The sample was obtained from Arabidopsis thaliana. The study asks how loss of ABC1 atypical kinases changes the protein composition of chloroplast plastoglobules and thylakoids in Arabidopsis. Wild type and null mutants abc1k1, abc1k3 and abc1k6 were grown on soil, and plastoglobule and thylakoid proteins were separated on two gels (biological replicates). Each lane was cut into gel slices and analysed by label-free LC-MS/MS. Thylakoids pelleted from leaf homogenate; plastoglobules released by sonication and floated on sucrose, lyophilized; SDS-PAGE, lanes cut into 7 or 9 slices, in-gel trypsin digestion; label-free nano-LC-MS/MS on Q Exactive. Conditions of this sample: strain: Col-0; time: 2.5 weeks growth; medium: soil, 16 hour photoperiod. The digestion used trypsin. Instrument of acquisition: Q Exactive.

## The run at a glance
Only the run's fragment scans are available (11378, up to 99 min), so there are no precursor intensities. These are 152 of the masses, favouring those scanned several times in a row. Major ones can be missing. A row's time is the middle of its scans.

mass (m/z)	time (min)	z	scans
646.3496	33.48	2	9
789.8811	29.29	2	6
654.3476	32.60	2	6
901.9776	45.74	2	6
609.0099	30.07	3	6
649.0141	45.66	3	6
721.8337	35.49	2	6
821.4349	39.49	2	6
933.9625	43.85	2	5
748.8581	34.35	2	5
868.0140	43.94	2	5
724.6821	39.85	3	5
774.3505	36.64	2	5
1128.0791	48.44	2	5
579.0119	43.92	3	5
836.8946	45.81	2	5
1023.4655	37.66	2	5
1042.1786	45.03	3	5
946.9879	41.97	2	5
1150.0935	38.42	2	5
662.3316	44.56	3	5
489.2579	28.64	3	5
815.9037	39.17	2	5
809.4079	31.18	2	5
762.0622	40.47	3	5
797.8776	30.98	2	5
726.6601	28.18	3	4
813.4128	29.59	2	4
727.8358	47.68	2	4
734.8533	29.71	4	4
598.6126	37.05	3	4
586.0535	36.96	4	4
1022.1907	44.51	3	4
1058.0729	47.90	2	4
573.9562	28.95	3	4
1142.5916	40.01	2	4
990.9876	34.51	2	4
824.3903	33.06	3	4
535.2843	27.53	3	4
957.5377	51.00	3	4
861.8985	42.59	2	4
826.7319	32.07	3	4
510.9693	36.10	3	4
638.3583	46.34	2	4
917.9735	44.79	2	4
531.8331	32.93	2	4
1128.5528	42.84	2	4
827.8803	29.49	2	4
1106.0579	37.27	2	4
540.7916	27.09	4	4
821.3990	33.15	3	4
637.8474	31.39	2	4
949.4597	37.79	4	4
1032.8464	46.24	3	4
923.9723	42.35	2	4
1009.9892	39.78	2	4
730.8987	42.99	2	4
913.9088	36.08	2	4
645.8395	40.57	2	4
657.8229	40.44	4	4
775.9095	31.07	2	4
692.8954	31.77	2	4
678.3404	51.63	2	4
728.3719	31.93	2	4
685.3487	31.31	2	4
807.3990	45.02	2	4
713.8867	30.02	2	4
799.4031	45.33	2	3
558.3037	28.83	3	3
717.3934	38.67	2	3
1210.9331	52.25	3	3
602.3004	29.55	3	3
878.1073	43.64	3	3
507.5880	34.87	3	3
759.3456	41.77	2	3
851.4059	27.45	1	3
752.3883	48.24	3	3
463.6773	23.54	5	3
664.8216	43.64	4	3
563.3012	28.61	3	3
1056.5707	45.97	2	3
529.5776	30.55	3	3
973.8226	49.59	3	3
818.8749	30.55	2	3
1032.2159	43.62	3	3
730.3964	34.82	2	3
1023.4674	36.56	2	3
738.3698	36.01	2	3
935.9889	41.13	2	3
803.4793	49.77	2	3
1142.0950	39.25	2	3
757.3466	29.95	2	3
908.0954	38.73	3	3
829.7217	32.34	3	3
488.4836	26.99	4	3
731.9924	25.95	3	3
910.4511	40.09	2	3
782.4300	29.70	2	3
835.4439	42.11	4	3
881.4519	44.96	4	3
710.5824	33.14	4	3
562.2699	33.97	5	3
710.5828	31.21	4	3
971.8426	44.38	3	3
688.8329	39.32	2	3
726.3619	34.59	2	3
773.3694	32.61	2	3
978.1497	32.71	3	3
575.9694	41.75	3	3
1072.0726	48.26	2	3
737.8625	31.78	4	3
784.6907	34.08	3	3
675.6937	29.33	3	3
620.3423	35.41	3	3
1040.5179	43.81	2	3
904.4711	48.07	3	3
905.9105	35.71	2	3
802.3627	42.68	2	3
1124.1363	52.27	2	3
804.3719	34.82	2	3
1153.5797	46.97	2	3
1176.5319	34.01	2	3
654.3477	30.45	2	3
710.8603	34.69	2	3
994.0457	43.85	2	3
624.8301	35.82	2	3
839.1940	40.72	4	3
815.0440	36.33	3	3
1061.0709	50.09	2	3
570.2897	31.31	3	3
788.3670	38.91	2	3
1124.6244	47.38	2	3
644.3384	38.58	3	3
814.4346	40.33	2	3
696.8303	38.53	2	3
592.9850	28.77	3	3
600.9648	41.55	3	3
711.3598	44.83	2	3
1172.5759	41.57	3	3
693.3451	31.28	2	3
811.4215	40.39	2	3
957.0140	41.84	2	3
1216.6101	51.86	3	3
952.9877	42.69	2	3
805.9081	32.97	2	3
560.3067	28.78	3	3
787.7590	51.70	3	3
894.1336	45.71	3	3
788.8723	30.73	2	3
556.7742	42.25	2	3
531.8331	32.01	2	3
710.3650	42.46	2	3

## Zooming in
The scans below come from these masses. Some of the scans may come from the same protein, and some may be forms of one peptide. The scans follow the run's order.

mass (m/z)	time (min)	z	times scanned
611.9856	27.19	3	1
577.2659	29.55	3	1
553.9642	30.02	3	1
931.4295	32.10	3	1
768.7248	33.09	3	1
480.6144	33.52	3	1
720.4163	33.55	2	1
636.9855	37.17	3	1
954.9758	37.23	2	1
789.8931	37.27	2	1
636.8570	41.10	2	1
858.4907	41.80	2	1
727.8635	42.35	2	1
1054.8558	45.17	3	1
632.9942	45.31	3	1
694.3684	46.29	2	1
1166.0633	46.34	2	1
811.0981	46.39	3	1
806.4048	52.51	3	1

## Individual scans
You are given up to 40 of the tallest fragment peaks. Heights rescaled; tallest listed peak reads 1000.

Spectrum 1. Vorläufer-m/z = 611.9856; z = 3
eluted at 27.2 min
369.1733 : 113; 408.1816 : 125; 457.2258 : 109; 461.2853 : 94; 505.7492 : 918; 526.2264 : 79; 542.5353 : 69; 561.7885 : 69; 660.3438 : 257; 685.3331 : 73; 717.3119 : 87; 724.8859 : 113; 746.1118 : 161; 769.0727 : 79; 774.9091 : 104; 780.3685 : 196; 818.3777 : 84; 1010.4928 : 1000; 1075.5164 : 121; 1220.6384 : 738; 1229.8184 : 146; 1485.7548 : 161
Top candidate: EGVTGAVPIPHADEGKEK, 90%
From: Probable bifunctional methylthioribulose-1-phosphate dehydratase/enolase-phosphatase E1 (At5g53850, Q9FN41)
Ions assigned:
369.1733 b4-H2O
457.2258 y8++
505.7492 y9++
660.3438 y12++
774.9091 y15++
1010.4928 y9
1220.6384 y11

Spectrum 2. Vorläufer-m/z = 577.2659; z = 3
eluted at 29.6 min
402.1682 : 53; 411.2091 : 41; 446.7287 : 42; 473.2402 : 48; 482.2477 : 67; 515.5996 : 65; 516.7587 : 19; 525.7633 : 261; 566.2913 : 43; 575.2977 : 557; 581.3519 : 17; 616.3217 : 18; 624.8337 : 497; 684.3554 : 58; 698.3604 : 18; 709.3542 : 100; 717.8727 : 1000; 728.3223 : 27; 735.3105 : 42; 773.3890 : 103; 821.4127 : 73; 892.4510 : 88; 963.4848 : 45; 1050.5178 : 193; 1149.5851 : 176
Top candidate: none found

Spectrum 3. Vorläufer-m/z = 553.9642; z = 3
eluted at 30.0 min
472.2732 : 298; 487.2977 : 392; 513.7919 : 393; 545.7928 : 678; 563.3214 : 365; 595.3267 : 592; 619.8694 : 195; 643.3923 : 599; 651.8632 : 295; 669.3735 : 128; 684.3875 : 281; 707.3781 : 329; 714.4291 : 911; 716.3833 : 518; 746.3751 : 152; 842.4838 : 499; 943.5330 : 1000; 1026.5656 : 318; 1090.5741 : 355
Top candidate: DIELVM(+15.99)TQAGVSKPR, 99%
From: Nascent polypeptide-associated complex subunit alpha-like protein 3 (At5g13850, Q6ICZ8)
Ions assigned:
472.2732 y9++
487.2977 y4
513.7919 y10-CH4SO++
545.7928 y10++
563.3214 y11-CH4SO++
595.3267 y11++
619.8694 y12-CH4SO++
643.3923 y6
651.8632 y12++
684.3875 y13-CH4SO++
707.3781 y13-H2O++
714.4291 y7
716.3833 y13++
842.4838 y8
943.5330 y9
1090.5741 y10

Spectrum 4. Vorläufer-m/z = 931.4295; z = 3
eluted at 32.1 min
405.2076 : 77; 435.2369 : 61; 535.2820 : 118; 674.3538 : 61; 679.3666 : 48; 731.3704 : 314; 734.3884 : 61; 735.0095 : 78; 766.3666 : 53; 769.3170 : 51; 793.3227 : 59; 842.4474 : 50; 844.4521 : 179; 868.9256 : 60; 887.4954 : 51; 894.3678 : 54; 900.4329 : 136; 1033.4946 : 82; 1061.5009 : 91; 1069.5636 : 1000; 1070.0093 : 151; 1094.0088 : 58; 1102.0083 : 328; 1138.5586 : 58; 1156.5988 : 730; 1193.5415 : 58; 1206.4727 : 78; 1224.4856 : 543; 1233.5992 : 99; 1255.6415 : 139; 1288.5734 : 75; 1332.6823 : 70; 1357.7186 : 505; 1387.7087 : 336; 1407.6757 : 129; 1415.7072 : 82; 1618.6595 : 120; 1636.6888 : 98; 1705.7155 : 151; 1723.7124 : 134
Top candidate: FHYTEDTTNDPDTVSPQIGTEATPR, 90%
From: Transmembrane protein (AXX17_At5g62590, A0A178UDV8)
Ions assigned:
535.2820 y10++
674.3538 y6
731.3704 y7
769.3170 b13++
793.3227 b6
844.4521 y8
894.3678 b7
1069.5636 y10
1156.5988 y11
1206.4727 b10-H2O
1224.4856 b10
1618.6595 b14-H2O
1636.6888 b14
1705.7155 b15-H2O
1723.7124 b15

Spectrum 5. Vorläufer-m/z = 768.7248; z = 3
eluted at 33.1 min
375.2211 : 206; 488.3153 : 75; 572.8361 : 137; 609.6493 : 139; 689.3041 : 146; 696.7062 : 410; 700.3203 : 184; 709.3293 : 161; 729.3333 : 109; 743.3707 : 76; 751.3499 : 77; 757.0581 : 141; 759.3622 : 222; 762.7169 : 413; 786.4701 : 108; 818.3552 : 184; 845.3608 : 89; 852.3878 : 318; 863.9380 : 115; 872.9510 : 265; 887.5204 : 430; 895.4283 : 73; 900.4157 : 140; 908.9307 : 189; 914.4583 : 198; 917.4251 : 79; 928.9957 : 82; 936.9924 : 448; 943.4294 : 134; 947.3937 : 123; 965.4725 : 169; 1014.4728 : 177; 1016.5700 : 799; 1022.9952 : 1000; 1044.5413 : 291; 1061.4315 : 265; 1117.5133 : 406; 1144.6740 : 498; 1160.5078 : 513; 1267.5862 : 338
Top candidate: SESQKEEENVKETANLLDIK, 99%
From: Nucleic acid-binding, OB-fold-like protein (F24G16.250, Q9M1X8)
Ions assigned:
375.2211 y3
488.3153 y4
572.8361 y10++
689.3041 b6
700.3203 b12-H2O++
709.3293 b12++
751.3499 b13-NH3++
762.7169 prec-H2O+++
786.4701 y7
818.3552 b7
852.3878 b15++
863.9380 y15-H2O++
872.9510 y15++
887.5204 y8
900.4157 b16-NH3++
908.9307 b16++
936.9924 y16++
947.3937 b8
965.4725 b17++
1014.4728 b18-NH3++
1016.5700 y9
1022.9952 b18++
1044.5413 y18++
1061.4315 b9
1144.6740 y10
1160.5078 b10

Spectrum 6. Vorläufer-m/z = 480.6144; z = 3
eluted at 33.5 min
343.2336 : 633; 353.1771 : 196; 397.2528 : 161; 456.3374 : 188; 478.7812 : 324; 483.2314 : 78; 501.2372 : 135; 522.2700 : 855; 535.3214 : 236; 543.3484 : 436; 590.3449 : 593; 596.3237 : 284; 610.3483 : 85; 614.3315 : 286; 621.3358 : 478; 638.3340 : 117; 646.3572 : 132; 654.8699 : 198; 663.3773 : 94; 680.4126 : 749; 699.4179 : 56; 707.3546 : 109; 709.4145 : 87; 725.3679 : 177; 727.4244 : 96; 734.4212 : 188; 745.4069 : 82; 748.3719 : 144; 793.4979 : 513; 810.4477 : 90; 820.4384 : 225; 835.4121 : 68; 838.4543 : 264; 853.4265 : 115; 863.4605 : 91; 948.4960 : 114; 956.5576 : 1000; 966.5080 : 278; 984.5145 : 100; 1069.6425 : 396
Top candidate: IEQIYLHSLPVK, 65%; alternatively LEQIYLHSLPVK, 35%
From: Small ribosomal subunit protein uS5x (RPS2C, P49688) (or a close relative)
Ions assigned for the leading candidate:
343.2336 y3
353.1771 b3-H2O
397.2528 y7++
478.7812 y8++
535.3214 y9++
543.3484 y5
590.3449 y10-H2O++
654.8699 y11-H2O++
663.3773 y6-NH3
680.4126 y6
793.4979 y7
956.5576 y8
966.5080 b8-H2O
984.5145 b8
1069.6425 y9

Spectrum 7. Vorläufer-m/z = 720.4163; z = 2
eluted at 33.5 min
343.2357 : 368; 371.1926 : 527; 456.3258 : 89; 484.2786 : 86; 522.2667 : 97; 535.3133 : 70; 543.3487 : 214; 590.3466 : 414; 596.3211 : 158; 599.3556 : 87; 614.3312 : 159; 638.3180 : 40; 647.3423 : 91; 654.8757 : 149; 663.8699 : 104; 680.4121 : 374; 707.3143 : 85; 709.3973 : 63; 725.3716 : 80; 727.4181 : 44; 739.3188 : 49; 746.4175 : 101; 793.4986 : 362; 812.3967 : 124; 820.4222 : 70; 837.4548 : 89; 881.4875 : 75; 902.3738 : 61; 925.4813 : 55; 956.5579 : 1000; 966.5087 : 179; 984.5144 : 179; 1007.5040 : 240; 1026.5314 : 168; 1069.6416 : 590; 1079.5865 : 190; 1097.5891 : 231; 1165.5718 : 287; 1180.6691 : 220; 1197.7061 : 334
Top candidate: IEQIYLHSLPVK, 65%; alternatively LEQIYLHSLPVK, 35%
From: Small ribosomal subunit protein uS5x (RPS2C, P49688) (or a close relative)
Ions assigned for the leading candidate:
343.2357 y3
371.1926 b3
456.3258 y4
484.2786 b4
543.3487 y5
590.3466 y10-H2O++
599.3556 y10++
647.3423 b5
654.8757 y11-H2O++
663.8699 y11++
680.4121 y6
793.4986 y7
956.5579 y8
966.5087 b8-H2O
984.5144 b8
1069.6416 y9
1079.5865 b9-H2O
1097.5891 b9
1180.6691 y10-NH3
1197.7061 y10
Likely also present: AGAGSATLSMAYAAAK (2+), giving y7 725.3716, y8 812.3967, y9 925.4813, y10 1026.5314

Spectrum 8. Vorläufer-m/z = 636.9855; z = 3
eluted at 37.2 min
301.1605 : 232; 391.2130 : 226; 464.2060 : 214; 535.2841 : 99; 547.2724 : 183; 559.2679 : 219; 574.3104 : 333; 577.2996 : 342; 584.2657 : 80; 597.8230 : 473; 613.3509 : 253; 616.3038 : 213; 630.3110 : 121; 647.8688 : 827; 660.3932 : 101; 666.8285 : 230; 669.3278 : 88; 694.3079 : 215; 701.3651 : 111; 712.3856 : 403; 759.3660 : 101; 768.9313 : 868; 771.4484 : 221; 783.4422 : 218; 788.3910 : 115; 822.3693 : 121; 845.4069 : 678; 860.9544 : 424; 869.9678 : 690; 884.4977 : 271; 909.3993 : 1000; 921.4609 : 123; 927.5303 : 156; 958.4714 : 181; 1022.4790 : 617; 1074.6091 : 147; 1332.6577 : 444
Top candidate: SVNYLPNVLSQM(+15.99)EAEAK, 99%
From: D-amino-acid transaminase, chloroplastic (DAAT, Q8L493)
Ions assigned:
547.2724 y5
577.2996 b5
630.3110 y6-CH4SO
666.8285 y12++
694.3079 y6
788.3910 b7
822.3693 y7
909.3993 y8
1022.4790 y9
1332.6577 y12

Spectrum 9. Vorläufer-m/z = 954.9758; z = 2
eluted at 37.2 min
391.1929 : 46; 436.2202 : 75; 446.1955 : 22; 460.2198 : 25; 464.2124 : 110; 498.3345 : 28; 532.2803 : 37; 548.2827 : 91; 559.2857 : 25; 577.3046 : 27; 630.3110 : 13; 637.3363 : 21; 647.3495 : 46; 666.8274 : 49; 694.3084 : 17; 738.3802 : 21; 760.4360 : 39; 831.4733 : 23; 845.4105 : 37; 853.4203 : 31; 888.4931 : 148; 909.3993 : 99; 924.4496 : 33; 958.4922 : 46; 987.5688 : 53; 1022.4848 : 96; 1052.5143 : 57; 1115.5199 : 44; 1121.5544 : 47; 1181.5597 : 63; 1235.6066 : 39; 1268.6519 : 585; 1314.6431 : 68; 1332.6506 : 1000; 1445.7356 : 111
The same neutral mass as scan 8, at another charge and at about the same time. Recurring here: scan 8's b5, y6, y8, y9, y12 and y12++.
Top candidate: SVNYLPNVLSQM(+15.99)EAEAK, 90%
From: D-amino-acid transaminase, chloroplastic (DAAT, Q8L493)
Ions assigned:
436.2202 a4
464.2124 b4
559.2857 b5-H2O
577.3046 b5
630.3110 y6-CH4SO
666.8274 y12++
694.3084 y6
853.4203 y15-NH3++
909.3993 y8
958.4922 y9-CH4SO
1022.4848 y9
1121.5544 y10
1235.6066 y11
1268.6519 y12-CH4SO
1314.6431 y12-H2O
1332.6506 y12
1445.7356 y13

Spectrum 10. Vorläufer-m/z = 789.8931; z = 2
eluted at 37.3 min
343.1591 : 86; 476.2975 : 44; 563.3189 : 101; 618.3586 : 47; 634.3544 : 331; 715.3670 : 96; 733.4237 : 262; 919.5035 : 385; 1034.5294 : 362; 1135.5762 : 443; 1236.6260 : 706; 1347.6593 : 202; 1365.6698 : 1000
Top candidate: NVETTDWVASSLTR, 99%
From: Peptidyl-prolyl cis-trans isomerase FKBP17-2, chloroplastic (FKBP17-2, Q9LDY5)
Ions assigned:
343.1591 b3
563.3189 y5
634.3544 y6
733.4237 y7
919.5035 y8
1034.5294 y9
1135.5762 y10
1236.6260 y11
1347.6593 y12-H2O
1365.6698 y12

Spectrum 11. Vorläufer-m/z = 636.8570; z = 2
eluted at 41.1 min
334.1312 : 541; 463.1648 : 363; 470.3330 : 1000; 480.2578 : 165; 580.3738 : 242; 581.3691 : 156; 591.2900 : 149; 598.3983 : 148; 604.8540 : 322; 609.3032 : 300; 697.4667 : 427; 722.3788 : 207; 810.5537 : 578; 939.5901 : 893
Top candidate: M(+15.99)WELVQPLLK, 99%
From: Nucleic acid-binding, OB-fold-like protein (F24G16.250, Q9M1X8)
Ions assigned:
463.1648 b3
470.3330 y4
581.3691 y5-NH3
598.3983 y5
697.4667 y6
810.5537 y7
939.5901 y8

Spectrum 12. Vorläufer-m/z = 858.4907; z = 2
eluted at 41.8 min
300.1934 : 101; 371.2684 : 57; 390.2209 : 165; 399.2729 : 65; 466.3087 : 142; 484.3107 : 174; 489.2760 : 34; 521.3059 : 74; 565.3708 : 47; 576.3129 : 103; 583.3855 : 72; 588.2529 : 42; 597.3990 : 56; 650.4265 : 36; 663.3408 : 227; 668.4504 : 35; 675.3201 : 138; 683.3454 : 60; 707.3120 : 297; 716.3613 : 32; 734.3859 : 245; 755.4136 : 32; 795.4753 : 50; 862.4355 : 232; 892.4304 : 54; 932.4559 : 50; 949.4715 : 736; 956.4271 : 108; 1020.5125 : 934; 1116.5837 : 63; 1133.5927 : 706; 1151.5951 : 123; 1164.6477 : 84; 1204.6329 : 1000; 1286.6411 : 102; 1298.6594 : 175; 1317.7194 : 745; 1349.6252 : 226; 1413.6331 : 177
Top candidate: VSLVLALASQASSVSQR, 99%
From: Heme-binding-like protein At3g10130, chloroplastic (At3g10130, Q9SR77)
Ions assigned:
300.1934 b3
489.2760 y4
565.3708 b6-H2O
576.3129 y5
583.3855 b6
663.3408 y6
716.3613 y7-H2O
734.3859 y7
862.4355 y8
932.4559 y9-NH3
949.4715 y9
1020.5125 y10
1116.5837 y11-NH3
1133.5927 y11
1204.6329 y12
1317.7194 y13

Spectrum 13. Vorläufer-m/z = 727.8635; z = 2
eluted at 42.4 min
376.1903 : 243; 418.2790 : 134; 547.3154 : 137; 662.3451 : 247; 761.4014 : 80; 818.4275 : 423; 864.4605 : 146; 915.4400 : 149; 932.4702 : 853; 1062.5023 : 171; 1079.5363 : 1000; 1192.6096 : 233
Top candidate: DFLFNGVDELGTK, 99%
From: Phytochromobilin:ferredoxin oxidoreductase, chloroplastic (HY2, Q9SR43)
Ions assigned:
376.1903 b3
547.3154 y5
662.3451 y6
761.4014 y7
818.4275 y8
915.4400 y9-NH3
932.4702 y9
1062.5023 y10-NH3
1079.5363 y10
1192.6096 y11

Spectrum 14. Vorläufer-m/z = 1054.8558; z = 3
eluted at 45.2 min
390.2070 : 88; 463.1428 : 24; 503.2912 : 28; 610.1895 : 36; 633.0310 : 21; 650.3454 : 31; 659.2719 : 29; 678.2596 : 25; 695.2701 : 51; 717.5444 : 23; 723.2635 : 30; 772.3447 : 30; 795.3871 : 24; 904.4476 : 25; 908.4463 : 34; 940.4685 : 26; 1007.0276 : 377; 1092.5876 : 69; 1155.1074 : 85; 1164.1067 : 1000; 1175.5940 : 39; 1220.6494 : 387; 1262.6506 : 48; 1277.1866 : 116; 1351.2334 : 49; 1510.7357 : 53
Top candidate: ADEM(+15.99)M(+15.99)LIGSGIPIRPVIQWDEEFIGEGK, 90%
From: D-amino-acid transaminase, chloroplastic (DAAT, Q8L493)
Ions assigned:
390.2070 y7++
463.1428 b4
503.2912 y5
610.1895 b5
650.3454 y6
659.2719 b6-CH4SO
695.2701 a6
723.2635 b6
908.4463 y8
1007.0276 y17++
1155.1074 y21-H2O++
1164.1067 y21++
1220.6494 y22++
1277.1866 y23++

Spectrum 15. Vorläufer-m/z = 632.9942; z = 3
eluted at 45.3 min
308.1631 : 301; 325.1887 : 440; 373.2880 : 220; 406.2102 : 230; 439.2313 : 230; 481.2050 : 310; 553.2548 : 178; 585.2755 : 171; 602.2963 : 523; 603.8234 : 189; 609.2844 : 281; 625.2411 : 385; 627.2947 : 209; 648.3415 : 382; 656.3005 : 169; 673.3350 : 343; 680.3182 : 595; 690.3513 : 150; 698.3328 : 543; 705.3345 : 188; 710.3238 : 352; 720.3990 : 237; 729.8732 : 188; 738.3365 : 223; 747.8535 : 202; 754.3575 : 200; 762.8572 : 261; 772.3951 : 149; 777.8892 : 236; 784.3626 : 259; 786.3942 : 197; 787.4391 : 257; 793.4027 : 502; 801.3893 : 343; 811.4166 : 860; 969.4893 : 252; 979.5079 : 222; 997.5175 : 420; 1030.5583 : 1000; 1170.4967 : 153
Top candidate: NPLNYAQVSVLADDILK with an aluminium ion in place of three protons (+23.958 Da) (unlocalised), 90%
From: ATP synthase subunit gamma, mitochondrial (ATPC, Q96250)
Ions assigned:
308.1631 b3-NH3
325.1887 b3
373.2880 y3
406.2102 y7++
439.2313 b4
585.2755 b5-NH3
602.2963 b5
603.8234 y11-H2O++
609.2844 y5-H2O
627.2947 y5
648.3415 y12++
656.3005 b6-NH3
673.3350 b6
680.3182 y6-H2O
698.3328 y6
729.8732 y13++
777.8892 y14-H2O++
784.3626 b7-NH3
793.4027 y7-H2O
801.3893 b7
811.4166 y7
969.4893 b9-H2O
979.5079 y9-H2O
997.5175 y9

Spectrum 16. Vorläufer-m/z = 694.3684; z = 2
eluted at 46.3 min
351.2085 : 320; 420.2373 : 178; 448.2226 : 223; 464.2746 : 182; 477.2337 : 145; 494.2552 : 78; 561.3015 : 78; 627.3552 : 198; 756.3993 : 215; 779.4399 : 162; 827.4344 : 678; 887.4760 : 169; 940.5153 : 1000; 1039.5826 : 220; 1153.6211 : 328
Top candidate: SFNVLAEYLFGK, 99%
From: Heme-binding-like protein At3g10130, chloroplastic (At3g10130, Q9SR77)
Ions assigned:
351.2085 y3
448.2226 b4
477.2337 int. LAEY
561.3015 b5
627.3552 y5
756.3993 y6
827.4344 y7
940.5153 y8
1039.5826 y9
1153.6211 y10

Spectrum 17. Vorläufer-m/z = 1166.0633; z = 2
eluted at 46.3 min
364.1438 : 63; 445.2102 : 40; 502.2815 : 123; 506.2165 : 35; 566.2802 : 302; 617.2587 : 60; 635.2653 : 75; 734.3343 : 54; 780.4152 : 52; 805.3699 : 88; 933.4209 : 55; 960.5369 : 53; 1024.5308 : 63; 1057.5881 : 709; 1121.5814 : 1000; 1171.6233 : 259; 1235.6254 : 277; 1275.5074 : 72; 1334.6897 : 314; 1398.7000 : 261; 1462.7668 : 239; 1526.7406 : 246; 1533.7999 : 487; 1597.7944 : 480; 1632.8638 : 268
Top candidate: DGVSFEVAQYNPPFTLPFM(+15.99)R, 99%
From: Heme-binding-like protein At3g10130, chloroplastic (At3g10130, Q9SR77)
Ions assigned:
506.2165 b5
566.2802 y4
617.2587 b6-H2O
635.2653 b6
734.3343 b7
780.4152 y6
805.3699 b8
933.4209 b9
960.5369 y8-CH4SO
1024.5308 y8
1057.5881 y9-CH4SO
1121.5814 y9
1171.6233 y10-CH4SO
1235.6254 y10
1334.6897 y11-CH4SO
1398.7000 y11
1526.7406 y12
1597.7944 y13
1632.8638 y14-CH4SO

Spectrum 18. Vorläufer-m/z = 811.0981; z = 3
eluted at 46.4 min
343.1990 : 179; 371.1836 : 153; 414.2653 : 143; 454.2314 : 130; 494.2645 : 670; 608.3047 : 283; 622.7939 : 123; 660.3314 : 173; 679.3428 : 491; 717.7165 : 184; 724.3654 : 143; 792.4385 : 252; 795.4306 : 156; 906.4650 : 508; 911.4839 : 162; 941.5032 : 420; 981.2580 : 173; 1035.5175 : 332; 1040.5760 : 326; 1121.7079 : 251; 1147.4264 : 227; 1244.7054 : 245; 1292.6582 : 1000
Top candidate: VGDVIESIQVVSGLENLANPSYK, 90%
From: Peptidyl-prolyl cis-trans isomerase CYP38, chloroplastic (CYP38, Q9SSA5)
Ions assigned:
343.1990 int. VVSG
494.2645 y4
608.3047 y5
679.3428 y6
792.4385 y7
795.4306 b8-H2O
906.4650 y8
941.5032 b9
1035.5175 y9
1040.5760 b10
1292.6582 y12

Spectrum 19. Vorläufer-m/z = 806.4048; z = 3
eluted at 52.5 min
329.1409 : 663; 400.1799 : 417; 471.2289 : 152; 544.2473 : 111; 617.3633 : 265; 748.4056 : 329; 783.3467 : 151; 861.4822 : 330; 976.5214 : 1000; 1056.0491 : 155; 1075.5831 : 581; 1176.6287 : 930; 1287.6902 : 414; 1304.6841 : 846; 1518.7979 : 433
Top candidate: (+42.01)-ATGGAAADLEDVQTVDLMSELLR, 99%
From: Adenylate kinase 4 (ADK1, O82514)
Ions assigned:
329.1409 b4
400.1799 b5
471.2289 b6
617.3633 y5
748.4056 y6
861.4822 y7
976.5214 y8
1075.5831 y9
1176.6287 y10
1304.6841 y11
1518.7979 y13

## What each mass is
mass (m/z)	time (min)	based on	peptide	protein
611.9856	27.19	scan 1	EGVTGAVPIPHADEGKEK	At5g53850
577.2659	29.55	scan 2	unknown	-
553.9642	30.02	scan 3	DIELVM(+15.99)TQAGVSKPR	At5g13850
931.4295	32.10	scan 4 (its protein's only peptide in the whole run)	FHYTEDTTNDPDTVSPQIGTEATPR	Transmembrane protein (A0A178UDV8) (rests on one peptide)
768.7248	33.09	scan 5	SESQKEEENVKETANLLDIK	F24G16.250
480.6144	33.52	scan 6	IEQIYLHSLPVK (I or L uncertain)	RPS2C (or a close relative)
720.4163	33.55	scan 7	IEQIYLHSLPVK (I or L uncertain)	RPS2C (or a close relative)
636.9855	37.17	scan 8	SVNYLPNVLSQM(+15.99)EAEAK	DAAT
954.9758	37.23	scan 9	SVNYLPNVLSQM(+15.99)EAEAK	DAAT
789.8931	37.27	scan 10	NVETTDWVASSLTR	FKBP17-2
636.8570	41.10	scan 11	M(+15.99)WELVQPLLK	F24G16.250
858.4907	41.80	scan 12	VSLVLALASQASSVSQR	At3g10130
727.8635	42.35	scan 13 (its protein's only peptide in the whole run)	DFLFNGVDELGTK	HY2 (rests on one peptide)
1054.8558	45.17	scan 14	ADEM(+15.99)M(+15.99)LIGSGIPIRPVIQWDEEFIGEGK	DAAT
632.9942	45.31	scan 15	NPLNYAQVSVLADDILK plus an aluminium ion in place of three protons (+23.958 Da), site not determined	ATPC
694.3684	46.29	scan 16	SFNVLAEYLFGK	At3g10130
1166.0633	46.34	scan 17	DGVSFEVAQYNPPFTLPFM(+15.99)R	At3g10130
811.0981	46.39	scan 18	VGDVIESIQVVSGLENLANPSYK	CYP38
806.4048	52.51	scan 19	(+42.01)-ATGGAAADLEDVQTVDLMSELLR	ADK1

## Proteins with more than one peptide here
- Scans 5 and 11: 2 peptides of Nucleic acid-binding, OB-fold-like protein (F24G16.250, Q9M1X8). These scans cover residues 93-112 and 232-241 of its 273 residues.
- Scans 8, 9 and 14: 2 peptides of D-amino-acid transaminase, chloroplastic (DAAT, Q8L493). These scans cover residues 223-239 and 317-344 of its 373 residues.
- Scans 12, 16 and 17: 3 peptides of Heme-binding-like protein At3g10130, chloroplastic (At3g10130, Q9SR77). These scans cover residues 64-80, 157-168 and 277-296 of its 309 residues.